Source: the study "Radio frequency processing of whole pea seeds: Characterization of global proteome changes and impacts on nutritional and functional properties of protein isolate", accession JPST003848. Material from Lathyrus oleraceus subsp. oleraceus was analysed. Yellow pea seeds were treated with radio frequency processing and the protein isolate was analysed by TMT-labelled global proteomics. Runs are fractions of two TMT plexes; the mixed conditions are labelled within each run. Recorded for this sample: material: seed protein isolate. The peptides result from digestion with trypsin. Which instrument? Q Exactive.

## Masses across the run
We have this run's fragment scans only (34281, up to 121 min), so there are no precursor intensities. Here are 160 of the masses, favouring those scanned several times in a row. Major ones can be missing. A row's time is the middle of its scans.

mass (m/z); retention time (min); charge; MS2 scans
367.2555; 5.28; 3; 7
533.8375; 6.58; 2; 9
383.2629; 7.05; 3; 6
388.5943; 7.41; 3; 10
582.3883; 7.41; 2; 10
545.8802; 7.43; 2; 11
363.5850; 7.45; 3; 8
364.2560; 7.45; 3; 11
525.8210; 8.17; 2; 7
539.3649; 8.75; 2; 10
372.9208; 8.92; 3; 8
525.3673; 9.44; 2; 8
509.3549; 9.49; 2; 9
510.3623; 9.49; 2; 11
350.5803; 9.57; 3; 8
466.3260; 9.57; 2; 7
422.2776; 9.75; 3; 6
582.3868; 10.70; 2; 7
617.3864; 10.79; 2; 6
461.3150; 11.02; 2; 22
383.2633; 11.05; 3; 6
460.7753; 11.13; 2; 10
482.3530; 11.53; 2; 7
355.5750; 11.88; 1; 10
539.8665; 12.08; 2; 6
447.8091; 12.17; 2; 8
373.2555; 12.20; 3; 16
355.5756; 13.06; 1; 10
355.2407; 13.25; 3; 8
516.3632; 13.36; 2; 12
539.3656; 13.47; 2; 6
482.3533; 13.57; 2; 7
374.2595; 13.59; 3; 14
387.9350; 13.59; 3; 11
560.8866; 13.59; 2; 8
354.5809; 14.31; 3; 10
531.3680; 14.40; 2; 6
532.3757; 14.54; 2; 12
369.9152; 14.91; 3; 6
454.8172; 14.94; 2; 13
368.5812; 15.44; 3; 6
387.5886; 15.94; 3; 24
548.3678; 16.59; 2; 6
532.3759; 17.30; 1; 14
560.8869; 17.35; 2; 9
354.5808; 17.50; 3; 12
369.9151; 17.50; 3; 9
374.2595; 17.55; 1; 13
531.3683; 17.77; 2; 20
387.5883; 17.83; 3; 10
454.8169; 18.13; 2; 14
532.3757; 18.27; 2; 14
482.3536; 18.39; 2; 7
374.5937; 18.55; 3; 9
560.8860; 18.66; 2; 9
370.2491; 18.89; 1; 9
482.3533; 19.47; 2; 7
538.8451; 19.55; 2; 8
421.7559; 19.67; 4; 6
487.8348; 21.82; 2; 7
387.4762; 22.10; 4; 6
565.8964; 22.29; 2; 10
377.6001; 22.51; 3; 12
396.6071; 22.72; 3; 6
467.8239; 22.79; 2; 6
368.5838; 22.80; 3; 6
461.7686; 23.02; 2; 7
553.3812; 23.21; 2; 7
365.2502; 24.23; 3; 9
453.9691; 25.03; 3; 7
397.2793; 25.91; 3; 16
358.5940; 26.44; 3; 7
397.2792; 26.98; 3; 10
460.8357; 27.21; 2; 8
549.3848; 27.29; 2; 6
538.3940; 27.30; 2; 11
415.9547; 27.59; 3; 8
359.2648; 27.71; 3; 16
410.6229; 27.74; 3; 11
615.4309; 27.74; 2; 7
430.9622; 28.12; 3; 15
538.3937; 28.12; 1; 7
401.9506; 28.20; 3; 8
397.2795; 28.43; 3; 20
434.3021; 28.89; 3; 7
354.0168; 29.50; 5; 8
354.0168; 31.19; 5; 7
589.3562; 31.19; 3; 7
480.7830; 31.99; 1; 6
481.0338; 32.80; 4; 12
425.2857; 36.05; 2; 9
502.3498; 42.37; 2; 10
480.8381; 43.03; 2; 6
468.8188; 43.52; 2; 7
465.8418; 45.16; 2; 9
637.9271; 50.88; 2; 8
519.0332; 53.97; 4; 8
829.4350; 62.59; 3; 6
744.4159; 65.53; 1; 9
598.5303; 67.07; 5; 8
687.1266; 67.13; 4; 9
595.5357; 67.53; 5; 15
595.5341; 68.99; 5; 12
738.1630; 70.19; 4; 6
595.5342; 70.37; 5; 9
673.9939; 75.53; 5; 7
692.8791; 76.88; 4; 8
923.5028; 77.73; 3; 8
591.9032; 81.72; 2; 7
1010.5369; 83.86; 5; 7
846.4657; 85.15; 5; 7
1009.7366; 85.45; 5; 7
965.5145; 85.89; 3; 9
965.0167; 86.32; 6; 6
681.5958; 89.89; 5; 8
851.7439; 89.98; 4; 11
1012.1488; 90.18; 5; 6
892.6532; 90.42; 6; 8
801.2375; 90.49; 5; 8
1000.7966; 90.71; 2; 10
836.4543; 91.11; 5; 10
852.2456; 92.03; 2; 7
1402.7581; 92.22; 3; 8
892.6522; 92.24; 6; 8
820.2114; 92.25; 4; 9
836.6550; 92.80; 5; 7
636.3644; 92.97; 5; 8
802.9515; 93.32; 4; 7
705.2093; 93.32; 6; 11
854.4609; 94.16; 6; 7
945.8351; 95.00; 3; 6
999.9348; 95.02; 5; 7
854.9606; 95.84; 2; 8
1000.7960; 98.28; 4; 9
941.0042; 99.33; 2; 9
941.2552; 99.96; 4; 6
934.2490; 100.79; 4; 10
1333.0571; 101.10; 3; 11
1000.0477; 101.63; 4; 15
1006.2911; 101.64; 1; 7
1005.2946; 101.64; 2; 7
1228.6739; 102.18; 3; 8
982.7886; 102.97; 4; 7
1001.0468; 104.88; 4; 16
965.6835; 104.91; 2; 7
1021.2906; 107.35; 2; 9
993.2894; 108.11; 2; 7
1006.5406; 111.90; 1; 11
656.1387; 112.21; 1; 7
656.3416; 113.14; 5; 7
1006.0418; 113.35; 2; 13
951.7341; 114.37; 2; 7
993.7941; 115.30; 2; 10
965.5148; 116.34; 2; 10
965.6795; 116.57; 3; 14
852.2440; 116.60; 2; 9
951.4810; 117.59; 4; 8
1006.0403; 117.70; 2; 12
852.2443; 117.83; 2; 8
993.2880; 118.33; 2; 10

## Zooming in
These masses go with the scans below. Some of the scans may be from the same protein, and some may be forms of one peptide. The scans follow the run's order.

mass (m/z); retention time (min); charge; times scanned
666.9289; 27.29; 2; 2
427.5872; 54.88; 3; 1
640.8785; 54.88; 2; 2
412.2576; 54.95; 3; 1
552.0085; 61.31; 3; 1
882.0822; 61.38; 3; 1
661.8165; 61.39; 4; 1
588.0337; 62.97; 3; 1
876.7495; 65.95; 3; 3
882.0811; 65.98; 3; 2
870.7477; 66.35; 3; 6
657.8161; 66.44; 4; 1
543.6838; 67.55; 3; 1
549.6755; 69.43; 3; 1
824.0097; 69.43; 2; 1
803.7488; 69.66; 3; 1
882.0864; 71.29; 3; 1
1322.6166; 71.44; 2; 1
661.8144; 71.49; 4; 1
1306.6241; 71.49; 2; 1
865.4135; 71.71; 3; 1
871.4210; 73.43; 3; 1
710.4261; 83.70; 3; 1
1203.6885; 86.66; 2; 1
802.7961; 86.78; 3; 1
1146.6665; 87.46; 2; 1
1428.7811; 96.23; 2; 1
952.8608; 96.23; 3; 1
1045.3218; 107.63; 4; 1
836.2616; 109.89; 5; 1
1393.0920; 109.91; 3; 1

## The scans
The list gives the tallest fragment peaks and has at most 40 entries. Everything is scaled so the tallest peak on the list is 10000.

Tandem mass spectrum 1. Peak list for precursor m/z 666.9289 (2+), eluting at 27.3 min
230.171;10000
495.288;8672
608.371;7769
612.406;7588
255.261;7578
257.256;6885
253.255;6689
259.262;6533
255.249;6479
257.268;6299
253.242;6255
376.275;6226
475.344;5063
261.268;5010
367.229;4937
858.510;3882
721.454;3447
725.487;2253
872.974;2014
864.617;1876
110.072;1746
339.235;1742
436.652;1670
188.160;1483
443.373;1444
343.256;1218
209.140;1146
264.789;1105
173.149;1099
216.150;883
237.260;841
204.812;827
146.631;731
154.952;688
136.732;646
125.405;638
Labelled peaks: 376.275 [y1 +K(tmt)] | 475.344 [y2 +V] | 612.406 [y3 +H] | 725.487 [y4 +I] | 367.229 [b1 +(tmt)-H] | 495.288 [b2 +Q] | 608.371 [b3 +I] | 721.454 [b4 +I] | 858.510 [b5 +H] | 339.235 [a1] | 110.072 [imm H] | 230.171 [cleaved tag]
Peptide call: (tmt)-HQIIHVK(tmt) (0.99)

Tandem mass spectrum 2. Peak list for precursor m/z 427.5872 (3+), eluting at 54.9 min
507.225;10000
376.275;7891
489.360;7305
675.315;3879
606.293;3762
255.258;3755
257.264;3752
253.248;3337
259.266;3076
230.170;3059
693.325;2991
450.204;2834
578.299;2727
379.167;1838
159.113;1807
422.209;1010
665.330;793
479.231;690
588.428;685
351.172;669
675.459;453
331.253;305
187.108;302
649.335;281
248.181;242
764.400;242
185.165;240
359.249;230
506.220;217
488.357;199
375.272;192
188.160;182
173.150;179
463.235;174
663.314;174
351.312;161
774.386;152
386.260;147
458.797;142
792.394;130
Labelled peaks: 376.275 [y1 +K[+229.1629]] | 489.360 [y2 +L] | 588.428 [y3 +V] | 675.459 [y4 +S] | 379.167 [b1 +[+229.1629]-C[+45.9877]] | 450.204 [b2 +A] | 507.225 [b3 +G] | 606.293 [b4 +V] | 693.325 [b5 +S] | 792.394 [b6 +V] | 359.249 [y1-17] | 675.315 [b5-18] | 774.386 [b6-18] | 351.172 [a1] | 422.209 [a2] | 479.231 [a3] | 578.299 [a4] | 665.330 [a5] | 764.400 [a6] | 159.113 [int VS-28] | 187.108 [int VS] | 230.170 [cleaved tag]
Peptide call: [+229.1629]-C[+45.9877]AGVSVLK[+229.1629] (0.90)

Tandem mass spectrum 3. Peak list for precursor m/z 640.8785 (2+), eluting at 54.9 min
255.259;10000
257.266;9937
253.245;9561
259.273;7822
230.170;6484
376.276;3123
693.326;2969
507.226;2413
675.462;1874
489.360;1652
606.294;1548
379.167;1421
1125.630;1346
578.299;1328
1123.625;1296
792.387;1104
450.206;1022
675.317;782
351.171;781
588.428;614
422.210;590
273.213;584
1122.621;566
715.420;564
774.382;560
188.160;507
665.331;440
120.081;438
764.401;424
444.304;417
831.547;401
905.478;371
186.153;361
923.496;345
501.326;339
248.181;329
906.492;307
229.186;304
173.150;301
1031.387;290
The same neutral mass as scan 2, at another charge and at about the same time. Recurring here: scan 2's b3, b4, b5, b6, y1, y2, y3 and y4.
Labelled peaks: 376.276 [y1 +K[+229.1629]] | 489.360 [y2 +L] | 588.428 [y3 +V] | 675.462 [y4 +S] | 831.547 [y6 +GV] | 379.167 [b1 +[+229.1629]-C[+45.9877]] | 450.206 [b2 +A] | 507.226 [b3 +G] | 606.294 [b4 +V] | 693.326 [b5 +S] | 792.387 [b6 +V] | 905.478 [b7 +L] | 675.317 [b5-18] | 774.382 [b6-18] | 351.171 [a1] | 422.210 [a2] | 578.299 [a4] | 665.331 [a5] | 764.401 [a6] | 230.170 [cleaved tag]
Peptide call: [+229.1629]-C[+45.9877]AGVSVLK[+229.1629] (0.90)

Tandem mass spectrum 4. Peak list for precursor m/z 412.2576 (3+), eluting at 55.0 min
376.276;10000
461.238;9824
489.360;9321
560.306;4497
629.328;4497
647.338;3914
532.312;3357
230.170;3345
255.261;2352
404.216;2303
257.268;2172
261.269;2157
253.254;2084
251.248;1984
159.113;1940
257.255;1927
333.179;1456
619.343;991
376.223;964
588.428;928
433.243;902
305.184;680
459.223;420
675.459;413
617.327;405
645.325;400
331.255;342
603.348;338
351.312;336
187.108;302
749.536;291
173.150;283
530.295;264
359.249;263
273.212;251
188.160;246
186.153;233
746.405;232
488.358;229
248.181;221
Compared with scan 2, this peptide measures about 45.99 Da lighter. The peaks in common include that scan's y1, y2, y3 and y4. Moved by the same mass: that scan's b1 to 333.179, b2 to 404.216, b3 to 461.238, b4 to 560.306, b5 to 647.338.
Labelled peaks: 376.276 [y1 +K[+229.1629]] | 489.360 [y2 +L] | 588.428 [y3 +V] | 675.459 [y4 +S] | 333.179 [b1 +[+229.1629]-C] | 404.216 [b2 +A] | 461.238 [b3 +G] | 560.306 [b4 +V] | 647.338 [b5 +S] | 746.405 [b6 +V] | 359.249 [y1-17] | 629.328 [b5-18] | 305.184 [a1] | 376.223 [a2] | 433.243 [a3] | 532.312 [a4] | 619.343 [a5] | 159.113 [int VS-28] | 187.108 [int VS] | 230.170 [cleaved tag]
Peptide call: [+229.1629]-CAGVSVLK[+229.1629] (0.90)

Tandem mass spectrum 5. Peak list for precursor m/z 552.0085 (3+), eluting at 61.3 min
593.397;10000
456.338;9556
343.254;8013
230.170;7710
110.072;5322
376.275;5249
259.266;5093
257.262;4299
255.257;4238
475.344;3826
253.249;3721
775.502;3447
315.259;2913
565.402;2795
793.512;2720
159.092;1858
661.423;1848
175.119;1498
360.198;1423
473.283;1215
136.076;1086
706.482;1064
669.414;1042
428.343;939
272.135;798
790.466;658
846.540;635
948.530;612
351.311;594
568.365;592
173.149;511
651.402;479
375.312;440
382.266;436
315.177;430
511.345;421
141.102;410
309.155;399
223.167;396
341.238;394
Labelled peaks: 376.275 [y1 +K(tmt)] | 475.344 [y2 +V] | 661.423 [y3 +W] | 790.466 [y4 +Q(deam)] | 948.530 [y6 +SA] | 343.254 [b1 +(tmt)-L] | 456.338 [b2 +L] | 593.397 [b3 +H] | 706.482 [b4 +L] | 793.512 [b5 +S] | 775.502 [b5-18] | 846.540 [b6-18] | 315.259 [a1] | 428.343 [a2] | 565.402 [a3] | 110.072 [imm H] | 159.092 [imm W] | 230.170 [cleaved tag]
Peptide call: (tmt)-LLHLSAQ(deam)WVK(tmt) (0.99)

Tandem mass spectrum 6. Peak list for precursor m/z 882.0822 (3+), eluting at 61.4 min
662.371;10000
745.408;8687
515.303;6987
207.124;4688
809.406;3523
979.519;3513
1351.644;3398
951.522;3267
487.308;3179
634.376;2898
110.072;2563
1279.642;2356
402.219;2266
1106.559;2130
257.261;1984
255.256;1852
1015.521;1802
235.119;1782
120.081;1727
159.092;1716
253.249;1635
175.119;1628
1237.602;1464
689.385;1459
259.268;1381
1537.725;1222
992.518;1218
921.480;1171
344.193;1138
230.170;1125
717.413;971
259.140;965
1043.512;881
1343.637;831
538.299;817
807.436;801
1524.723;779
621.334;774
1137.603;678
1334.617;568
Labelled peaks: 175.119 [y1 +R] | 538.299 [y4 +YVT] | 402.219 [b2 +(tmt)-DG] | 515.303 [b3 +I] | 662.371 [b4 +F] | 809.406 [b5 +M(ox)] | 1043.512 [b7 +PH] | 1343.637 [b9 +WN] | 259.140 [y2-17] | 1237.602 [y11-64] | 1351.644 [y12-64] | 1537.725 [y13-64] | 745.408 [b5-64] | 979.519 [b7-64] | 1279.642 [b9-64] | 487.308 [a3] | 634.376 [a4] | 1015.521 [a7] | 207.124 [int PH-28] | 235.119 [int PH] | 110.072 [imm H] | 120.081 [imm F] | 159.092 [imm W] | 230.170 [cleaved tag]
Peptide call: (tmt)-DGIFM(ox)PHWNM(ox)NANSVMYVTR (0.60); (tmt)-DGIFM(ox)PHWNMNANSVM(ox)YVTR (0.30)

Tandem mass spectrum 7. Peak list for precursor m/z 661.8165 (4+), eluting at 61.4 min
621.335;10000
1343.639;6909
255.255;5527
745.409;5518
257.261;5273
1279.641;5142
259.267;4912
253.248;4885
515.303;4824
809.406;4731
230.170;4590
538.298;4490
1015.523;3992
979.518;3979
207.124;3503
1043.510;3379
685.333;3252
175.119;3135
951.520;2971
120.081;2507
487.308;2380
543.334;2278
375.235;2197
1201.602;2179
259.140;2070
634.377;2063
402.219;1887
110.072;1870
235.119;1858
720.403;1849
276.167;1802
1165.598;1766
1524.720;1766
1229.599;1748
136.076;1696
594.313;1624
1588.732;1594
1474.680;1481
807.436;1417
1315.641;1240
Labelled peaks: 175.119 [y1 +R] | 276.167 [y2 +T] | 375.235 [y3 +V] | 538.298 [y4 +Y] | 685.333 [y5 +M(ox)] | 402.219 [b2 +(tmt)-DG] | 515.303 [b3 +I] | 809.406 [b5 +FM(ox)] | 1043.510 [b7 +PH] | 1229.599 [b8 +W] | 1343.639 [b9 +N] | 1474.680 [b10 +M] | 1588.732 [b11 +N] | 259.140 [y2-17] | 621.335 [y5-64] | 720.403 [y6-64] | 807.436 [y7-64] | 745.409 [b5-64] | 979.518 [b7-64] | 1165.598 [b8-64] | 1279.641 [b9-64] | 1524.720 [b11-64] | 487.308 [a3] | 1015.523 [a7] | 1201.602 [a8] | 1315.641 [a9] | 110.072 [imm H] | 120.081 [imm F] | 136.076 [imm Y] | 230.170 [cleaved tag]
Peptide call: (tmt)-DGIFM(ox)PHWNMNANSVM(ox)YVTR (0.98)

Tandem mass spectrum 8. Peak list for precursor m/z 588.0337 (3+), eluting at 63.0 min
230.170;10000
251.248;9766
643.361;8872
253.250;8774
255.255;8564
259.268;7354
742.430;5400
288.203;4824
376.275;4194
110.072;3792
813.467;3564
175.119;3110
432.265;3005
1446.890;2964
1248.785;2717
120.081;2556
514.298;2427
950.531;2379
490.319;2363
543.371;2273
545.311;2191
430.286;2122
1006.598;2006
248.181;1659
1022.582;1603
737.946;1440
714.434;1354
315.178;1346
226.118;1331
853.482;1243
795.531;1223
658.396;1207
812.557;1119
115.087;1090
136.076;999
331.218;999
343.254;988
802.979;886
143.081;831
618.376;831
Labelled peaks: 175.119 [y1 +R] | 288.203 [y2 +I] | 514.298 [y4 +PE] | 853.482 [y7 +PLE] | 950.531 [y8 +P] | 343.254 [b1 +(tmt)-L] | 430.286 [b2 +S] | 543.371 [b3 +L] | 812.557 [b5 +IR] | 1248.785 [b9] | 737.946 [b11^2 +PE] | 545.311 [y9-17^2] | 658.396 [y11-17^2] | 795.531 [b5-17] | 230.170 [cleaved tag]
Peptide call: (tmt)-LSLIRPPLEPEIR (0.99)

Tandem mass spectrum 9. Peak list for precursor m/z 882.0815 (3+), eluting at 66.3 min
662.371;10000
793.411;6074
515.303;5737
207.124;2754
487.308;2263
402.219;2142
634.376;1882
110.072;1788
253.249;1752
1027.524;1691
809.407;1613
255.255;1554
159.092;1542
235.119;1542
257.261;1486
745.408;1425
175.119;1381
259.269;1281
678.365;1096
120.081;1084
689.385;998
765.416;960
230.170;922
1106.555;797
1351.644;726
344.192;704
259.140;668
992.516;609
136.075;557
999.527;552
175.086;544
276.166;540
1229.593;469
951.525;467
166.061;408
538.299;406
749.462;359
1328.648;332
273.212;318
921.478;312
The same neutral mass as scan 7, in a different charge state, but 5 min later. A modification may sit on another residue here, which would move the fragments between the two sites. Shared peaks include that scan's b2, b3, y1, y2 and y4.
Labelled peaks: 175.119 [y1 +R] | 276.166 [y2 +T] | 538.299 [y4 +YV] | 402.219 [b2 +(tmt)-DG] | 515.303 [b3 +I] | 662.371 [b4 +F] | 793.411 [b5 +M] | 1027.524 [b7 +PH] | 259.140 [y2-17] | 921.478 [y8-64] | 992.516 [y9-64] | 1106.555 [y10-64] | 487.308 [a3] | 634.376 [a4] | 765.416 [a5] | 999.527 [a7] | 207.124 [int PH-28] | 235.119 [int PH] | 110.072 [imm H] | 120.081 [imm F] | 136.075 [imm Y] | 159.092 [imm W] | 230.170 [cleaved tag]
Peptide call: (tmt)-DGIFMPHWNM(ox)NANSVM(ox)YVTR (0.85); other (0.15)

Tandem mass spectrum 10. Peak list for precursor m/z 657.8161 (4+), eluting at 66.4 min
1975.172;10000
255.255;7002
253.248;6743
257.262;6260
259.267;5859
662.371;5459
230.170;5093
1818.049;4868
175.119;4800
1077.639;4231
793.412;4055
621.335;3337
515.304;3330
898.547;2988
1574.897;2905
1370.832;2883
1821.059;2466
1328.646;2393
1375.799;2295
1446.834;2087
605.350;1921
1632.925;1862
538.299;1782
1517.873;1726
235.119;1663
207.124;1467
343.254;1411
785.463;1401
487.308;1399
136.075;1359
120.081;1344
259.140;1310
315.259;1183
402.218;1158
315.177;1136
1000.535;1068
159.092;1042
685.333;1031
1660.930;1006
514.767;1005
Compared with scan 9, this peptide measures about 15.99 Da lighter. Shared peaks include that scan's b2, b3, b4, b5, y1 and y4.
Labelled peaks: 175.119 [y1 +R] | 538.299 [y4 +YVT] | 685.333 [y5 +M(ox)] | 402.218 [b2 +(tmt)-DG] | 515.304 [b3 +I] | 662.371 [b4 +F] | 793.412 [b5 +M] | 259.140 [y2-17] | 621.335 [y5-64] | 487.308 [a3] | 120.081 [imm F] | 136.075 [imm Y] | 159.092 [imm W] | 230.170 [cleaved tag]
Peptide call: (tmt)-DGIFMPHWNMNANSVM(ox)YVTR (0.85); other (0.15)

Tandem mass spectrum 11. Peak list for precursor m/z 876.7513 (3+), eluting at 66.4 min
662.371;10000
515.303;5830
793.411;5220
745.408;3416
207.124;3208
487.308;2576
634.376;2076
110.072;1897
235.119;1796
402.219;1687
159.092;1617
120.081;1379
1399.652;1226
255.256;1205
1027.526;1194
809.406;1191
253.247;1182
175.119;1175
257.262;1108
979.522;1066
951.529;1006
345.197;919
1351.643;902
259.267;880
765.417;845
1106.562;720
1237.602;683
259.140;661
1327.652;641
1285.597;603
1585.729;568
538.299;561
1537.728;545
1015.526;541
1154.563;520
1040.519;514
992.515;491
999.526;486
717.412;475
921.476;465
Same neutral mass as scan 10, at another charge and at about the same time. A modification may sit on another residue here, which would move the fragments between the two sites. Shared peaks include scan 10's b2, b3, b4, y1 and y4.
Labelled peaks: 175.119 [y1 +R] | 538.299 [y4 +YVT] | 1040.519 [y9] | 1154.563 [y10 +N] | 1285.597 [y11 +M] | 1399.652 [y12 +N] | 1585.729 [y13 +W] | 345.197 [b1 +(tmt)-D] | 402.219 [b2 +G] | 515.303 [b3 +I] | 662.371 [b4 +F] | 809.406 [b5 +M(ox)] | 259.140 [y2-17] | 745.408 [b5-64] | 979.522 [b7-64] | 487.308 [a3] | 634.376 [a4] | 207.124 [int PH-28] | 235.119 [int PH] | 110.072 [imm H] | 120.081 [imm F] | 159.092 [imm W]
Peptide call: (tmt)-DGIFM(ox)PHWNMNANSVMYVTR (0.50); (tmt)-DGIFMPHWNM(ox)NANSVMYVTR (0.45)

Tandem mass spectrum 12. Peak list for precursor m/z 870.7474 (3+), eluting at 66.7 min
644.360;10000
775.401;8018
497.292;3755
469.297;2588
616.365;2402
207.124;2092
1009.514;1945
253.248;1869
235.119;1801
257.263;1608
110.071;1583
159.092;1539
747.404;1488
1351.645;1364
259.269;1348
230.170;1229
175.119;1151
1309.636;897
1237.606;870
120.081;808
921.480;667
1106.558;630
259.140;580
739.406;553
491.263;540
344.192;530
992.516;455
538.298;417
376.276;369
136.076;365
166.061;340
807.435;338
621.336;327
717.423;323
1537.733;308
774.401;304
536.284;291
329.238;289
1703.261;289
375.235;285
Labelled peaks: 175.119 [y1 +R] | 375.235 [y3 +VT] | 538.298 [y4 +Y] | 497.292 [b3 +(tmt)-D(-h2o)GI] | 644.360 [b4 +F] | 775.401 [b5 +M] | 1009.514 [b7 +PH] | 1309.636 [b9 +WN] | 259.140 [y2-17] | 1237.606 [y11-64] | 1351.645 [y12-64] | 469.297 [a3] | 616.365 [a4] | 747.404 [a5] | 207.124 [int PH-28] | 235.119 [int PH] | 110.071 [imm H] | 120.081 [imm F] | 136.076 [imm Y] | 159.092 [imm W] | 230.170 [cleaved tag]
Peptide call: (tmt)-D(-h2o)GIFMPHWNM(ox)NANSVMYVTR (0.25); (tmt)-D(-h2o)GIFMPHWNMNANSVM(ox)YVTR (0.15); other (0.60)

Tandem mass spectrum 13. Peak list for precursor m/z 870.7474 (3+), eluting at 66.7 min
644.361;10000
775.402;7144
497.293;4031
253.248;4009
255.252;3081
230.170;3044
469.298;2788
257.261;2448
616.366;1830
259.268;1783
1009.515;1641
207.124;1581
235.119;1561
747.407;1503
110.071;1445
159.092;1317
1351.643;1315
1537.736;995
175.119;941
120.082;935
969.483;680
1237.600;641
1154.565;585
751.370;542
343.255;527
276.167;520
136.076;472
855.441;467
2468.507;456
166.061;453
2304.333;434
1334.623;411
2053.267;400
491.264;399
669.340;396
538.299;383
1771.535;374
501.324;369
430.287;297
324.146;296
Relative to scan 10, this peptide measures about 18.01 Da lighter. The peaks in common include that scan's y1 and y4. Moved by the same mass: scan 10's b3 to 497.293, b4 to 644.361, b5 to 775.402.
Labelled peaks: 175.119 [y1 +R] | 276.167 [y2 +T] | 538.299 [y4 +YV] | 669.340 [y5 +M] | 855.441 [y7 +SV] | 969.483 [y8 +N] | 1154.565 [y10 +NA] | 497.293 [b3 +(tmt)-D(-h2o)GI] | 644.361 [b4 +F] | 775.402 [b5 +M] | 1009.515 [b7 +PH] | 1237.600 [y11-64] | 1351.643 [y12-64] | 469.298 [a3] | 616.366 [a4] | 747.407 [a5] | 207.124 [int PH-28] | 235.119 [int PH] | 324.146 [int HW] | 110.071 [imm H] | 120.082 [imm F] | 136.076 [imm Y] | 159.092 [imm W] | 230.170 [cleaved tag]
Peptide call: (tmt)-D(-h2o)GIFMPHWNM(ox)NANSVMYVTR (0.75); (tmt)-D(-h2o)GIFMPHW(ox)NMNANSVMYVTR (0.10); other (0.15)

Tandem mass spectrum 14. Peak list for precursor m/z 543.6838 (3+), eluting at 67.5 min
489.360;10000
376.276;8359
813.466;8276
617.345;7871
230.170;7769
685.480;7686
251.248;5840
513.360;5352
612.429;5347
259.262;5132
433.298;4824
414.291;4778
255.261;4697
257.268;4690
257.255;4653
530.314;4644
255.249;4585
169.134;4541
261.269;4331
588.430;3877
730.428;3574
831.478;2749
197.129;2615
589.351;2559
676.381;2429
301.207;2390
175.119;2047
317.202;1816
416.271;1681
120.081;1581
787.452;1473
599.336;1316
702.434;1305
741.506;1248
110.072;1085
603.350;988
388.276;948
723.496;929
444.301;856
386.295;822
Labelled peaks: 376.276 [y1 +K(tmt)] | 489.360 [y2 +L] | 588.430 [y3 +V] | 685.480 [y4 +P] | 317.202 [b1 +(tmt)-S] | 416.271 [b2 +V] | 530.314 [b3 +N] | 617.345 [b4 +S] | 730.428 [b5 +L] | 831.478 [b6 +T] | 599.336 [b4-18] | 813.466 [b6-18] | 388.276 [a2] | 589.351 [a4] | 702.434 [a5] | 169.134 [int PV-28] | 197.129 [int PV] | 230.170 [cleaved tag]
Peptide call: (tmt)-SVNSLTLPVLK(tmt) (0.99)

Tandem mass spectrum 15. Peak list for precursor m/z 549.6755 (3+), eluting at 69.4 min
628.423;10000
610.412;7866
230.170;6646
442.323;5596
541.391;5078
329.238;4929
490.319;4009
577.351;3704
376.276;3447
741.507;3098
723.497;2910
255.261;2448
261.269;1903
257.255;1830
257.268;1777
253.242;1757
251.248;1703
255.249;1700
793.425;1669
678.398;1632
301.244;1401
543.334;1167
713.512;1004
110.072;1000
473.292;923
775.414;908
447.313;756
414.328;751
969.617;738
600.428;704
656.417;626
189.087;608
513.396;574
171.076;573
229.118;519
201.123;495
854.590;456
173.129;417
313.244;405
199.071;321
Labelled peaks: 376.276 [y1 +K(tmt)] | 490.319 [y2 +N] | 577.351 [y3 +S] | 678.398 [y4 +T] | 793.425 [y5 +D] | 329.238 [b1 +(tmt)-V] | 442.323 [b2 +I] | 541.391 [b3 +V] | 628.423 [b4 +S] | 741.507 [b5 +L] | 854.590 [b6 +L] | 969.617 [b7 +D] | 473.292 [y2-17] | 775.414 [y5-18] | 610.412 [b4-18] | 723.497 [b5-18] | 301.244 [a1] | 414.328 [a2] | 513.396 [a3] | 600.428 [a4] | 713.512 [a5] | 171.076 [int TS-18] | 173.129 [int SL-28] | 189.087 [int TS] | 201.123 [int SL] | 229.118 [int LD] | 230.170 [cleaved tag]
Peptide call: (tmt)-VIVSLLDTSNK(tmt) (0.99)

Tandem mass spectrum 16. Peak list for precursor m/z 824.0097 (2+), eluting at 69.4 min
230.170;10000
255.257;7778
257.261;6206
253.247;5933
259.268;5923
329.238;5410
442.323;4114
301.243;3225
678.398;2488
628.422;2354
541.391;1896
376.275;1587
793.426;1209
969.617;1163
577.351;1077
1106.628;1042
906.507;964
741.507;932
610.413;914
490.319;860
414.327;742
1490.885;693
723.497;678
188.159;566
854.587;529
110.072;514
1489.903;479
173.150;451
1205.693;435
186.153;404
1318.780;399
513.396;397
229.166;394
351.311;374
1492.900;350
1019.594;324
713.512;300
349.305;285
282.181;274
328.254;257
The same neutral mass as scan 15, in a different charge state and at about the same time. Shared peaks include that scan's b5, b6, b7, y1, y2, y3, y4 and y5.
Labelled peaks: 376.275 [y1 +K(tmt)] | 490.319 [y2 +N] | 577.351 [y3 +S] | 678.398 [y4 +T] | 793.426 [y5 +D] | 906.507 [y6 +L] | 1019.594 [y7 +L] | 1106.628 [y8 +S] | 1205.693 [y9 +V] | 1318.780 [y10 +I] | 329.238 [b1 +(tmt)-V] | 442.323 [b2 +I] | 541.391 [b3 +V] | 628.422 [b4 +S] | 741.507 [b5 +L] | 854.587 [b6 +L] | 969.617 [b7 +D] | 610.413 [b4-18] | 723.497 [b5-18] | 301.243 [a1] | 414.327 [a2] | 513.396 [a3] | 713.512 [a5] | 230.170 [cleaved tag]
Peptide call: (tmt)-VIVSLLDTSNK(tmt) (0.99)

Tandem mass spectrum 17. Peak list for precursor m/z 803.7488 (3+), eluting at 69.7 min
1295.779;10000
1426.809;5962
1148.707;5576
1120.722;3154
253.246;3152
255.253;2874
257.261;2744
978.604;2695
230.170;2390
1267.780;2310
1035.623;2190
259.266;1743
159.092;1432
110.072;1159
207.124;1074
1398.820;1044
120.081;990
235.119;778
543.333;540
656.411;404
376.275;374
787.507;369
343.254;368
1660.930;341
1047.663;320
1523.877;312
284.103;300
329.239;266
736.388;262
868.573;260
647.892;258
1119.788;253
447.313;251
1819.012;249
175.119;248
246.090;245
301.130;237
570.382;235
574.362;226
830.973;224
Labelled peaks: 343.254 [b1 +(tmt)-L] | 978.604 [b4 +YK(tmt)D] | 1035.623 [b5 +G] | 1148.707 [b6 +I] | 1295.779 [b7 +F] | 1426.809 [b8 +M] | 1523.877 [b9 +P] | 1660.930 [b10 +H] | 830.973 [b10^2] | 1120.722 [a6] | 1267.780 [a7] | 1398.820 [a8] | 207.124 [int PH-28] | 235.119 [int PH] | 246.090 [int NM] | 301.130 [int WN] | 110.072 [imm H] | 120.081 [imm F] | 159.092 [imm W] | 230.170 [cleaved tag]
Peptide call: (tmt)-LYK(tmt)DGIFMPHWNMNAN (0.99)

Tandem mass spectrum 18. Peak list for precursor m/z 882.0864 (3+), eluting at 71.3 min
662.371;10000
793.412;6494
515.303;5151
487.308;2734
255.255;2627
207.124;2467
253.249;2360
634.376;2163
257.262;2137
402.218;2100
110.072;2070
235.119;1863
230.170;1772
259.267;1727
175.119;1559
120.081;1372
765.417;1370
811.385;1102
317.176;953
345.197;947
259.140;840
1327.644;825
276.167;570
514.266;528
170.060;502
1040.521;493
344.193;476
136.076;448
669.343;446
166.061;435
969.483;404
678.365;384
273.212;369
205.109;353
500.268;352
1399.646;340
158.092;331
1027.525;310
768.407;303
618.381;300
Same neutral mass as scan 7, at another charge, but 10 min later. A modification may sit on another residue here, which would move the fragments between the two sites. The peaks in common include scan 7's b2, b3, y1 and y2.
Labelled peaks: 175.119 [y1 +R] | 276.167 [y2 +T] | 669.343 [y5 +MYV] | 768.407 [y6 +V] | 969.483 [y8 +NS] | 1040.521 [y9 +A] | 345.197 [b1 +(tmt)-D] | 402.218 [b2 +G] | 515.303 [b3 +I] | 662.371 [b4 +F] | 793.412 [b5 +M] | 1027.525 [b7 +PH] | 514.266 [b7^2] | 158.092 [y1-17] | 259.140 [y2-17] | 487.308 [a3] | 634.376 [a4] | 765.417 [a5] | 207.124 [int PH-28] | 235.119 [int PH] | 110.072 [imm H] | 120.081 [imm F] | 136.076 [imm Y] | 230.170 [cleaved tag]
Peptide call: (tmt)-DGIFMPHW(ox)NM(ox)NANSVMYVTR (0.95)

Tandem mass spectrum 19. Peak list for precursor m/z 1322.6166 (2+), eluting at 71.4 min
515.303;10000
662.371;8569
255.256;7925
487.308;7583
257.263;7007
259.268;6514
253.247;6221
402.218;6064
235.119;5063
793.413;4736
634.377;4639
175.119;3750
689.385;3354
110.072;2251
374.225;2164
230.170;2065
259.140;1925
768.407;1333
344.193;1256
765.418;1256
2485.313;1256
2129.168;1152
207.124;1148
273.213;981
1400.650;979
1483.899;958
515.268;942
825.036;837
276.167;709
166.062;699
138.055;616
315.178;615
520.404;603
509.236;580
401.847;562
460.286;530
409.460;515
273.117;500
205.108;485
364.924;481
Same neutral mass as scan 9, in a different charge state, but 5 min later. Recurring here: that scan's b2, b3, b4, b5, y1 and y2.
Labelled peaks: 175.119 [y1 +R] | 276.167 [y2 +T] | 402.218 [b2 +(tmt)-DG] | 515.303 [b3 +I] | 662.371 [b4 +F] | 793.413 [b5 +M] | 259.140 [y2-17] | 374.225 [a2] | 487.308 [a3] | 634.377 [a4] | 765.418 [a5] | 207.124 [int PH-28] | 235.119 [int PH] | 273.117 [int ANS] | 110.072 [imm H] | 230.170 [cleaved tag]
Peptide call: (tmt)-DGIFMPHWNM(ox)NANSVM(ox)YVTR (0.75); (tmt)-DGIFM(ox)PHWNM(ox)NANSVMYVTR (0.05); other (0.20)

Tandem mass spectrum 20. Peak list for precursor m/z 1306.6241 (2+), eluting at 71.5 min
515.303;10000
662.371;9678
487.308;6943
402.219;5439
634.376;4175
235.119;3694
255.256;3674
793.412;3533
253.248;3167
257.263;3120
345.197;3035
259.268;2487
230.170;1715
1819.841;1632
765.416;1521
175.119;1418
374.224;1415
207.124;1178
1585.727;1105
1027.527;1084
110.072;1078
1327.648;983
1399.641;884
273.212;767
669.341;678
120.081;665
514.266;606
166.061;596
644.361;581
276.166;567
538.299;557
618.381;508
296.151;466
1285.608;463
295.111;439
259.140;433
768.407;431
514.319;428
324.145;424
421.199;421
Against scan 10, the neutral mass is about 16.00 Da lighter. The peaks in common include that scan's b2, b3, b4, b5, y1 and y4. Shifted by that mass: that scan's y5 to 669.341.
Labelled peaks: 175.119 [y1 +R] | 276.166 [y2 +T] | 538.299 [y4 +YV] | 669.341 [y5 +M] | 768.407 [y6 +V] | 1285.608 [y11] | 1399.641 [y12 +N] | 1585.727 [y13 +W] | 1819.841 [y15 +PH] | 345.197 [b1 +(tmt)-D] | 402.219 [b2 +G] | 515.303 [b3 +I] | 662.371 [b4 +F] | 793.412 [b5 +M] | 1027.527 [b7 +PH] | 1327.648 [b9 +WN] | 259.140 [y2-17] | 644.361 [b4-18] | 374.224 [a2] | 487.308 [a3] | 634.376 [a4] | 765.416 [a5] | 207.124 [int PH-28] | 235.119 [int PH] | 295.111 [int MY] | 296.151 [int HW-28] | 324.145 [int HW] | 421.199 [int PHW] | 110.072 [imm H] | 120.081 [imm F] | 230.170 [cleaved tag]
Peptide call: (tmt)-DGIFMPHWNMNANSVMYVTR (0.99)

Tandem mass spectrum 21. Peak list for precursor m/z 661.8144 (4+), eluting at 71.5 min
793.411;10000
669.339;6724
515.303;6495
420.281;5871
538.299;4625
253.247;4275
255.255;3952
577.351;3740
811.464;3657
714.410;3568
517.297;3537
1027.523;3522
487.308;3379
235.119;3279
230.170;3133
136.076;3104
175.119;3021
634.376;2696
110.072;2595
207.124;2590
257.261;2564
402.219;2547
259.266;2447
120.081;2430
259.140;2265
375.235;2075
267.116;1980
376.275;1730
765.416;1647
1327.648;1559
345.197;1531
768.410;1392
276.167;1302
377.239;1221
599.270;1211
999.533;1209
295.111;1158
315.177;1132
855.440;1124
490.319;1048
Same neutral mass as scan 9, at another charge, but 5 min later. A modification may sit on another residue here, which would move the fragments between the two sites. Shared peaks include scan 9's b2, b3, b5, b7, y1, y2 and y4.
Labelled peaks: 175.119 [y1 +R] | 276.167 [y2 +T] | 375.235 [y3 +V] | 538.299 [y4 +Y] | 669.339 [y5 +M] | 768.410 [y6 +V] | 855.440 [y7 +S] | 345.197 [b1 +(tmt)-D] | 402.219 [b2 +G] | 515.303 [b3 +I] | 793.411 [b5 +FM] | 1027.523 [b7 +PH] | 259.140 [y2-17] | 487.308 [a3] | 765.416 [a5] | 999.533 [a7] | 207.124 [int PH-28] | 235.119 [int PH] | 267.116 [int MY-28] | 295.111 [int MY] | 110.072 [imm H] | 120.081 [imm F] | 136.076 [imm Y] | 230.170 [cleaved tag]
Peptide call: (tmt)-DGIFMPHW(ox)NM(ox)NANSVMYVTR (0.65); (tmt)-DGIFM(ox)PHWNM(ox)NANSVMYVTR (0.25); (tmt)-DGIFMPHWNM(ox)NANSVM(ox)YVTR (0.05)

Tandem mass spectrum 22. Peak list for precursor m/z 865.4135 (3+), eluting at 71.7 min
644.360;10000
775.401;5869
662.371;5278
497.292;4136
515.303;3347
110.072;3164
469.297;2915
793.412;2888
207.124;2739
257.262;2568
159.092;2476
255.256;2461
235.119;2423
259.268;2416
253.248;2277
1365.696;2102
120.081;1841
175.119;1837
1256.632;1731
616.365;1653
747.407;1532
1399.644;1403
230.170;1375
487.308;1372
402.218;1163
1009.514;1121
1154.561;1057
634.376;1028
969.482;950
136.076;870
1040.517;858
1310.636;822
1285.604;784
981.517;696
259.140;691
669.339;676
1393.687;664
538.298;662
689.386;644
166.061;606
Labelled peaks: -
Peptide call: no peptide assigned

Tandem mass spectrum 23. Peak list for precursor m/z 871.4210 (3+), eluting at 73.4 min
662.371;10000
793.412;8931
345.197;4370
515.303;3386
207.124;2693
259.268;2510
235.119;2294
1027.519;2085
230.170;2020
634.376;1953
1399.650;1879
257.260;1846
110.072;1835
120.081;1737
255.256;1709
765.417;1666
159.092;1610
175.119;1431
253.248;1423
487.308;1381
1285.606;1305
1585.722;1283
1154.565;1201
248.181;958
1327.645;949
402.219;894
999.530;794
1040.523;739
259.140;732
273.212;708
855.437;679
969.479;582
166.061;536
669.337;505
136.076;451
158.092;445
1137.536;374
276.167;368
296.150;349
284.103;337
The same neutral mass as scan 20, at another charge, but 2 min later. Recurring here: that scan's b7, b9, y1, y2, y5, y11, y12 and y13.
Labelled peaks: 175.119 [y1 +R] | 276.167 [y2 +T] | 669.337 [y5 +MYV] | 855.437 [y7 +SV] | 969.479 [y8 +N] | 1040.523 [y9 +A] | 1154.565 [y10 +N] | 1285.606 [y11 +M] | 1399.650 [y12 +N] | 1585.722 [y13 +W] | 345.197 [b1 +(tmt)-D] | 402.219 [b2 +G] | 515.303 [b3 +I] | 662.371 [b4 +F] | 793.412 [b5 +M] | 1027.519 [b7 +PH] | 1327.645 [b9 +WN] | 158.092 [y1-17] | 259.140 [y2-17] | 1137.536 [y10-17] | 487.308 [a3] | 634.376 [a4] | 765.417 [a5] | 999.530 [a7] | 207.124 [int PH-28] | 235.119 [int PH] | 110.072 [imm H] | 120.081 [imm F] | 136.076 [imm Y] | 159.092 [imm W] | 230.170 [cleaved tag]
Peptide call: (tmt)-DGIFMPHWNMNANSVMYVTR (0.99)

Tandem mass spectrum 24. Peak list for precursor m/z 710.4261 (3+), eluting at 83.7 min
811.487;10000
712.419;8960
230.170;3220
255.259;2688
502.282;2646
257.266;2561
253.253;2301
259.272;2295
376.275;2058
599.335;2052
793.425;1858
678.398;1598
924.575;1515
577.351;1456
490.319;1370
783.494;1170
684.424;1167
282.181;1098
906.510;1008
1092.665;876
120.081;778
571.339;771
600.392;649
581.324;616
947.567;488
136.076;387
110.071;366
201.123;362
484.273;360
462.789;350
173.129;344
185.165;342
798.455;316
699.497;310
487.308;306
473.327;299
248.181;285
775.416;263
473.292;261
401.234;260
Against scan 16, the neutral mass is about 482.25 Da heavier. The peaks in common include scan 16's y1, y2, y3, y4, y5 and y6. Shifted by that mass: scan 16's b1 to 811.487 (b6 here), b2 to 924.575 (b7 here).
Labelled peaks: 376.275 [y1 +K(tmt)] | 490.319 [y2 +N] | 577.351 [y3 +S] | 678.398 [y4 +T] | 793.425 [y5 +D] | 906.510 [y6 +L] | 401.234 [b2 +(tmt)-GN] | 502.282 [b3 +T] | 599.335 [b4 +P] | 712.419 [b5 +L] | 811.487 [b6 +V] | 924.575 [b7 +I] | 473.292 [y2-17] | 775.416 [y5-18] | 484.273 [b3-18] | 581.324 [b4-18] | 1092.665 [b9-18] | 571.339 [a4] | 684.424 [a5] | 783.494 [a6] | 173.129 [int SL-28] | 201.123 [int SL] | 230.170 [cleaved tag]
Peptide call: (tmt)-GNTPLVIVSLLDTSNK(tmt) (0.99)

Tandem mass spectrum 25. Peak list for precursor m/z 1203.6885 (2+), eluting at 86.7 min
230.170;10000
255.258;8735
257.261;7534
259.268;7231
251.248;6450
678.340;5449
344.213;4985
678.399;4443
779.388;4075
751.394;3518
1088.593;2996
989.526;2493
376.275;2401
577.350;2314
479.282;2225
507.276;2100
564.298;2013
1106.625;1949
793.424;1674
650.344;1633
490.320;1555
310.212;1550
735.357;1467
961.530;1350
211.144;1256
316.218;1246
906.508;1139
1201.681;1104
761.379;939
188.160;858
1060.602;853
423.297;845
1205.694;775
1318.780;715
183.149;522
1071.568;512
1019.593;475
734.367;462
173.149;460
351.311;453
Against scan 24, this peptide measures about 277.11 Da heavier. Shared peaks include that scan's y1, y2, y3, y4, y5 and y6. Shifted by that mass: scan 24's b2 to 678.340 (b4 here), b3 to 779.388 (b5 here), b5 to 989.526 (b7 here), b6 to 1088.593 (b8 here), b7 to 1201.681 (b9 here).
Labelled peaks: 376.275 [y1 +K(tmt)] | 490.320 [y2 +N] | 577.350 [y3 +S] | 678.399 [y4 +T] | 793.424 [y5 +D] | 906.508 [y6 +L] | 1019.593 [y7 +L] | 1106.625 [y8 +S] | 1205.694 [y9 +V] | 1318.780 [y10 +I] | 344.213 [b1 +(tmt)-N] | 507.276 [b2 +Y] | 564.298 [b3 +G] | 678.340 [b4 +N] | 779.388 [b5 +T] | 989.526 [b7 +PL] | 1088.593 [b8 +V] | 1201.681 [b9 +I] | 761.379 [b5-18] | 1071.568 [b8-17] | 316.218 [a1] | 479.282 [a2] | 650.344 [a4] | 751.394 [a5] | 961.530 [a7] | 1060.602 [a8] | 183.149 [int PL-28] | 211.144 [int PL] | 310.212 [int PLV] | 423.297 [int PLVI] | 230.170 [cleaved tag]
Peptide call: (tmt)-NYGNTPLVIVSLLDTSNK(tmt) (0.99)

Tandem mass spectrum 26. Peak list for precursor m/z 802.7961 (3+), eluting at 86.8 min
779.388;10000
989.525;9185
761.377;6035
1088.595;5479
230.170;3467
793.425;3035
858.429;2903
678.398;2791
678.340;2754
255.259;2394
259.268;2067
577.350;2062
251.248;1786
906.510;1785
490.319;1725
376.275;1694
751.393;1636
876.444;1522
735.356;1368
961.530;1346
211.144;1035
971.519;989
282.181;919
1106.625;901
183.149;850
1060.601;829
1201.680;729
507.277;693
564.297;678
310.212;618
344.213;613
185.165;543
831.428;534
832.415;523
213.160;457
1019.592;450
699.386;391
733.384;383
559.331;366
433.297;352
The same neutral mass as scan 25, at another charge and at about the same time. Recurring here: scan 25's y1, y2, y3, y4, y5, y6, y7 and y8.
Labelled peaks: 376.275 [y1 +K(tmt)] | 490.319 [y2 +N] | 577.350 [y3 +S] | 678.398 [y4 +T] | 793.425 [y5 +D] | 906.510 [y6 +L] | 1019.592 [y7 +L] | 1106.625 [y8 +S] | 344.213 [b1 +(tmt)-N] | 507.277 [b2 +Y] | 564.297 [b3 +G] | 678.340 [b4 +N] | 779.388 [b5 +T] | 876.444 [b6 +P] | 989.525 [b7 +L] | 1088.595 [b8 +V] | 1201.680 [b9 +I] | 761.377 [b5-18] | 858.429 [b6-18] | 971.519 [b7-18] | 751.393 [a5] | 961.530 [a7] | 1060.601 [a8] | 183.149 [int PL-28] | 185.165 [int LV-28] | 211.144 [int PL] | 213.160 [int LV] | 310.212 [int PLV] | 230.170 [cleaved tag]
Peptide call: (tmt)-NYGNTPLVIVSLLDTSNK(tmt) (0.99)

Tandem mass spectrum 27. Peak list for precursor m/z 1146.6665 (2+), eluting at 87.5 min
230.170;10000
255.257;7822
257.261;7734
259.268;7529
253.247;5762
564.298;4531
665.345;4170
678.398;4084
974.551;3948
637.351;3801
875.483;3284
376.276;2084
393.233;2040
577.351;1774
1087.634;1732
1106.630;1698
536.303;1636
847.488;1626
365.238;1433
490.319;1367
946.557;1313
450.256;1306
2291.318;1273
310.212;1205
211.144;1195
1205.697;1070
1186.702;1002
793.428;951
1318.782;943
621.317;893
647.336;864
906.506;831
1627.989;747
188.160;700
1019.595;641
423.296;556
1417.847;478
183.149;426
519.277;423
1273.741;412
Relative to scan 25, the neutral mass is about 114.04 Da lighter. Shared peaks include that scan's y3, y4, y5, y6, y7, y8, y9 and y10. Shifted by that mass: that scan's b2 to 393.233 (b1 here), b3 to 450.256 (b2 here), b4 to 564.298 (b3 here), b5 to 665.345 (b4 here), b7 to 875.483 (b6 here).
Labelled peaks: 376.276 [y1 +K(tmt)] | 490.319 [y2 +N] | 577.351 [y3 +S] | 678.398 [y4 +T] | 793.428 [y5 +D] | 906.506 [y6 +L] | 1019.595 [y7 +L] | 1106.630 [y8 +S] | 1205.697 [y9 +V] | 1318.782 [y10 +I] | 1417.847 [y11 +V] | 1627.989 [y13 +PL] | 393.233 [b1 +(tmt)-Y] | 450.256 [b2 +G] | 564.298 [b3 +N] | 665.345 [b4 +T] | 875.483 [b6 +PL] | 974.551 [b7 +V] | 1087.634 [b8 +I] | 1186.702 [b9 +V] | 1273.741 [b10 +S] | 647.336 [b4-18] | 365.238 [a1] | 536.303 [a3] | 637.351 [a4] | 847.488 [a6] | 946.557 [a7] | 183.149 [int PL-28] | 211.144 [int PL] | 310.212 [int PLV] | 423.296 [int PLVI] | 230.170 [cleaved tag]
Peptide call: (tmt)-YGNTPLVIVSLLDTSNK(tmt) (0.99)

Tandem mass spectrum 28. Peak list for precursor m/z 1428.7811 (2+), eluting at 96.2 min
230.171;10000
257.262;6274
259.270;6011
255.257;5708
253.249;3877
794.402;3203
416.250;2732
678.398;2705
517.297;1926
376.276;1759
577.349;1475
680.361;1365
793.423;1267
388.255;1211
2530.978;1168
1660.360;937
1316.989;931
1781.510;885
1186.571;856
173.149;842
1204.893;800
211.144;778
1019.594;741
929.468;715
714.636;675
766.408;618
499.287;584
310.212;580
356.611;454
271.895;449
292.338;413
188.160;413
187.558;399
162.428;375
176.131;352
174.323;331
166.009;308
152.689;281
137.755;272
Relative to scan 26, the neutral mass is about 450.18 Da heavier. Recurring here: scan 26's y1, y3, y4, y5 and y7. Shifted by that mass: that scan's b1 to 794.402 (b4 here).
Labelled peaks: 376.276 [y1 +K(tmt)] | 577.349 [y3 +SN] | 678.398 [y4 +T] | 793.423 [y5 +D] | 1019.594 [y7 +LL] | 416.250 [b1 +(tmt)-W] | 517.297 [b2 +T] | 680.361 [b3 +Y] | 794.402 [b4 +N] | 499.287 [b2-18] | 388.255 [a1] | 766.408 [a4] | 310.212 [int PLV] | 230.171 [cleaved tag]
Peptide call: (tmt)-WTYNYGNTPLVIVSLLDTSNK(tmt) (0.90)

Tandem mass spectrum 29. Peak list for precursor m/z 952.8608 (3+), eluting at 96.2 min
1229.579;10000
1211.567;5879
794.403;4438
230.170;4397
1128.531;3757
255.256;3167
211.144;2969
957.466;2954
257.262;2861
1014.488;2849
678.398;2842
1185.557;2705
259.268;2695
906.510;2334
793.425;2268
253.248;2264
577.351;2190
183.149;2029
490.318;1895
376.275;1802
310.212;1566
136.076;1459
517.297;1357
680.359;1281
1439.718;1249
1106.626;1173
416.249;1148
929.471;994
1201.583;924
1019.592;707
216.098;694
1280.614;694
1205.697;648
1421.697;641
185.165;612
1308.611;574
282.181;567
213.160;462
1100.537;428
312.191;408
Same neutral mass as scan 28, in a different charge state and at about the same time. Recurring here: that scan's b2, b3, b4, y1, y3, y4, y5 and y7.
Labelled peaks: 376.275 [y1 +K(tmt)] | 490.318 [y2 +N] | 577.351 [y3 +S] | 678.398 [y4 +T] | 793.425 [y5 +D] | 906.510 [y6 +L] | 1019.592 [y7 +L] | 1106.626 [y8 +S] | 1205.697 [y9 +V] | 416.249 [b1 +(tmt)-W] | 517.297 [b2 +T] | 680.359 [b3 +Y] | 794.403 [b4 +N] | 957.466 [b5 +Y] | 1014.488 [b6 +G] | 1128.531 [b7 +N] | 1229.579 [b8 +T] | 1439.718 [b10 +PL] | 1211.567 [b8-18] | 1308.611 [b9-18] | 1421.697 [b10-18] | 929.471 [a5] | 1100.537 [a7] | 1201.583 [a8] | 183.149 [int PL-28] | 185.165 [int LV-28] | 211.144 [int PL] | 213.160 [int LV] | 216.098 [int NT] | 310.212 [int PLV] | 312.191 [int TPL] | 136.076 [imm Y] | 230.170 [cleaved tag]
Peptide call: (tmt)-WTYNYGNTPLVIVSLLDTSNK(tmt) (0.99)

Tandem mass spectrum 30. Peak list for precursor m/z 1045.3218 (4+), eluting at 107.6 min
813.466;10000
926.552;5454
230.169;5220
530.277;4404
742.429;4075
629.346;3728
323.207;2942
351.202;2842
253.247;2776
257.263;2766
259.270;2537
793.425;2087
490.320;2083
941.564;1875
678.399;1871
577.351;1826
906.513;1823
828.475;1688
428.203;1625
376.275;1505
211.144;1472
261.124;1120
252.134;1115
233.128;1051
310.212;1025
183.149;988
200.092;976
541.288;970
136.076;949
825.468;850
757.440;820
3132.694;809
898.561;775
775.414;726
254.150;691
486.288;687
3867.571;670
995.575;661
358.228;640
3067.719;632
Labelled peaks: -
Peptide call: unidentified

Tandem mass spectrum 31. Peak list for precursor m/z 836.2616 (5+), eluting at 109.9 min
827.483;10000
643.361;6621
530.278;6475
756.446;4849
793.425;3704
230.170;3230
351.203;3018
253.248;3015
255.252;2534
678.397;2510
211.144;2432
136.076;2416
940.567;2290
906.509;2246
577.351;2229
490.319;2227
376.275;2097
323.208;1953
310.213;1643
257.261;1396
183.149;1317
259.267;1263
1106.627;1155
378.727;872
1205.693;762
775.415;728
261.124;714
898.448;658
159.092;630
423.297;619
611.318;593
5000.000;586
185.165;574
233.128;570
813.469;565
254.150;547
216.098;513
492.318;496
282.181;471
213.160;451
Relative to scan 29, the neutral mass is about 1320.71 Da heavier. The peaks in common include scan 29's y1, y2, y3, y4, y5, y6, y8 and y9.
Labelled peaks: 376.275 [y1 +K(tmt)] | 490.319 [y2 +N] | 577.351 [y3 +S] | 678.397 [y4 +T] | 793.425 [y5 +D] | 906.509 [y6 +L] | 1106.627 [y8 +SL] | 1205.693 [y9 +V] | 530.278 [b3 +(tmt)-QGD] | 643.361 [b4 +L] | 756.446 [b5 +I] | 827.483 [b6 +A] | 940.567 [b7 +I] | 775.415 [y5-18] | 183.149 [int IP-28] | 185.165 [int LV-28] | 211.144 [int IP] | 213.160 [int LV] | 216.098 [int NT] | 233.128 [int PY-28] | 254.150 [int PGV] | 261.124 [int PY] | 282.181 [int AIP] | 310.213 [int PLV] | 351.203 [int PPGV] | 423.297 [int PLVI] | 611.318 [int PPGVPY] | 136.076 [imm Y] | 159.092 [imm W] | 230.170 [cleaved tag]
Peptide call: (tmt)-QGDLIAIPPGVPYWTYNYGNTPLVIVSLLDTSNK(tmt) (0.90)

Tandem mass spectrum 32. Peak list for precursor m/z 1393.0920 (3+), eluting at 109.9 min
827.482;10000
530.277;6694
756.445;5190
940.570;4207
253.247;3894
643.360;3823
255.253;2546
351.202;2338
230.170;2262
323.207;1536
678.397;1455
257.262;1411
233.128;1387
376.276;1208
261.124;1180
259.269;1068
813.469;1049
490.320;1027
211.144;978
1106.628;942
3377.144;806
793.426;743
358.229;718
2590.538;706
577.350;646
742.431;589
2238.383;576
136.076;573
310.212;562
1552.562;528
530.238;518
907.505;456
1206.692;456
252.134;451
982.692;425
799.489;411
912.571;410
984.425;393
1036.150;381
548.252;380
The same neutral mass as scan 31, at another charge and at about the same time. The peaks in common include that scan's b6, b7, y1, y2, y3, y4, y5 and y8.
Labelled peaks: 376.276 [y1 +K(tmt)] | 490.320 [y2 +N] | 577.350 [y3 +S] | 678.397 [y4 +T] | 793.426 [y5 +D] | 1106.628 [y8 +SLL] | 358.229 [b1 +(tmt)-Q] | 530.277 [b3 +GD] | 643.360 [b4 +L] | 756.445 [b5 +I] | 827.482 [b6 +A] | 940.570 [b7 +I] | 799.489 [a6] | 912.571 [a7] | 211.144 [int IP] | 233.128 [int PY-28] | 252.134 [int PPG] | 261.124 [int PY] | 310.212 [int PLV] | 351.202 [int PPGV] | 548.252 [int PYWT] | 136.076 [imm Y] | 230.170 [cleaved tag]
Peptide call: (tmt)-QGDLIAIPPGVPYWTYNYGNTPLVIVSLLDTSNK(tmt) (0.90)

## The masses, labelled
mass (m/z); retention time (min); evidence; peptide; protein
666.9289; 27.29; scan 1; (tmt)-HQIIHVK(tmt); Cupin type-1 domain-containing protein (A0A9D4XTC5)
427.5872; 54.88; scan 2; [+229.1629]-C[+45.9877]AGVSVLK[+229.1629]; Cupin type-1 domain-containing protein (A0A9D4XTC5)
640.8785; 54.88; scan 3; [+229.1629]-C[+45.9877]AGVSVLK[+229.1629]; Cupin type-1 domain-containing protein (A0A9D4XTC5)
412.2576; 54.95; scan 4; [+229.1629]-CAGVSVLK[+229.1629]; Cupin type-1 domain-containing protein (A0A9D4XTC5)
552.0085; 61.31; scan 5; (tmt)-LLHLSAQ(deam)WVK(tmt); Cupin type-1 domain-containing protein (A0A9D4XTC5)
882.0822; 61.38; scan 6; (tmt)-DGIFM(ox)PHWNM(ox)NANSVMYVTR (site uncertain); Cupin type-1 domain-containing protein (A0A9D4XTC5)
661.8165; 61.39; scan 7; (tmt)-DGIFM(ox)PHWNMNANSVM(ox)YVTR; Cupin type-1 domain-containing protein (A0A9D4XTC5)
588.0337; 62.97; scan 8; (tmt)-LSLIRPPLEPEIR; Cupin type-1 domain-containing protein (A0A9D4XTC5)
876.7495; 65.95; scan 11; (tmt)-DGIFM(ox)PHWNMNANSVMYVTR (site uncertain); Cupin type-1 domain-containing protein (A0A9D4XTC5)
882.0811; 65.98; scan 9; (tmt)-DGIFMPHWNM(ox)NANSVM(ox)YVTR; Cupin type-1 domain-containing protein (A0A9D4XTC5)
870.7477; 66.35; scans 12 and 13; (tmt)-D(-h2o)GIFMPHWNM(ox)NANSVMYVTR (site uncertain); Cupin type-1 domain-containing protein (A0A9D4XTC5)
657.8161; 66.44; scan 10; (tmt)-DGIFMPHWNMNANSVM(ox)YVTR; Cupin type-1 domain-containing protein (A0A9D4XTC5)
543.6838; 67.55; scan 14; (tmt)-SVNSLTLPVLK(tmt); Cupin type-1 domain-containing protein (A0A9D4XTC5)
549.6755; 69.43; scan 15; (tmt)-VIVSLLDTSNK(tmt); Cupin type-1 domain-containing protein (A0A9D4XTC5)
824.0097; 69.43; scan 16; (tmt)-VIVSLLDTSNK(tmt); Cupin type-1 domain-containing protein (A0A9D4XTC5)
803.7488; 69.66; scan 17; (tmt)-LYK(tmt)DGIFMPHWNMNAN; Cupin type-1 domain-containing protein (A0A9D4XTC5)
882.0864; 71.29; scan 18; (tmt)-DGIFMPHW(ox)NM(ox)NANSVMYVTR; Cupin type-1 domain-containing protein (A0A9D4XTC5)
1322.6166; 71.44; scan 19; (tmt)-DGIFMPHWNM(ox)NANSVM(ox)YVTR (site uncertain); Cupin type-1 domain-containing protein (A0A9D4XTC5)
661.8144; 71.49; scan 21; (tmt)-DGIFMPHW(ox)NM(ox)NANSVMYVTR (site uncertain); Cupin type-1 domain-containing protein (A0A9D4XTC5)
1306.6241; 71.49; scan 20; (tmt)-DGIFMPHWNMNANSVMYVTR; Cupin type-1 domain-containing protein (A0A9D4XTC5)
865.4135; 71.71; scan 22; unknown; -
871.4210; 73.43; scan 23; (tmt)-DGIFMPHWNMNANSVMYVTR; Cupin type-1 domain-containing protein (A0A9D4XTC5)
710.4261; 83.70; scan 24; (tmt)-GNTPLVIVSLLDTSNK(tmt); Cupin type-1 domain-containing protein (A0A9D4XTC5)
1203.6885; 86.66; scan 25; (tmt)-NYGNTPLVIVSLLDTSNK(tmt); Cupin type-1 domain-containing protein (A0A9D4XTC5)
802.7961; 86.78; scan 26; (tmt)-NYGNTPLVIVSLLDTSNK(tmt); Cupin type-1 domain-containing protein (A0A9D4XTC5)
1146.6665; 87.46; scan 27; (tmt)-YGNTPLVIVSLLDTSNK(tmt); Cupin type-1 domain-containing protein (A0A9D4XTC5)
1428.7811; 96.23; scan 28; (tmt)-WTYNYGNTPLVIVSLLDTSNK(tmt); Cupin type-1 domain-containing protein (A0A9D4XTC5)
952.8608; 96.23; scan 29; (tmt)-WTYNYGNTPLVIVSLLDTSNK(tmt); Cupin type-1 domain-containing protein (A0A9D4XTC5)
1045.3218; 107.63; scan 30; unknown; -
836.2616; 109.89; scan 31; (tmt)-QGDLIAIPPGVPYWTYNYGNTPLVIVSLLDTSNK(tmt); Cupin type-1 domain-containing protein (A0A9D4XTC5)
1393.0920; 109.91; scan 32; (tmt)-QGDLIAIPPGVPYWTYNYGNTPLVIVSLLDTSNK(tmt); Cupin type-1 domain-containing protein (A0A9D4XTC5)

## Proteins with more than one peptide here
- Scans 1, 2, 3, 4, 5, 6, 7, 8, 9, 10, 11, 13, 14, 15, 16, 17, 18, 19, 20, 21, 23, 24, 25, 26, 27, 28, 29, 31 and 32: 13 peptides of Cupin type-1 domain-containing protein (KIW84_032049, A0A9D4XTC5). These scans cover residues 70-77, 143-176, 247-253, 256-268 and 411-454 of its 566 residues. Scan 12 may belong here too.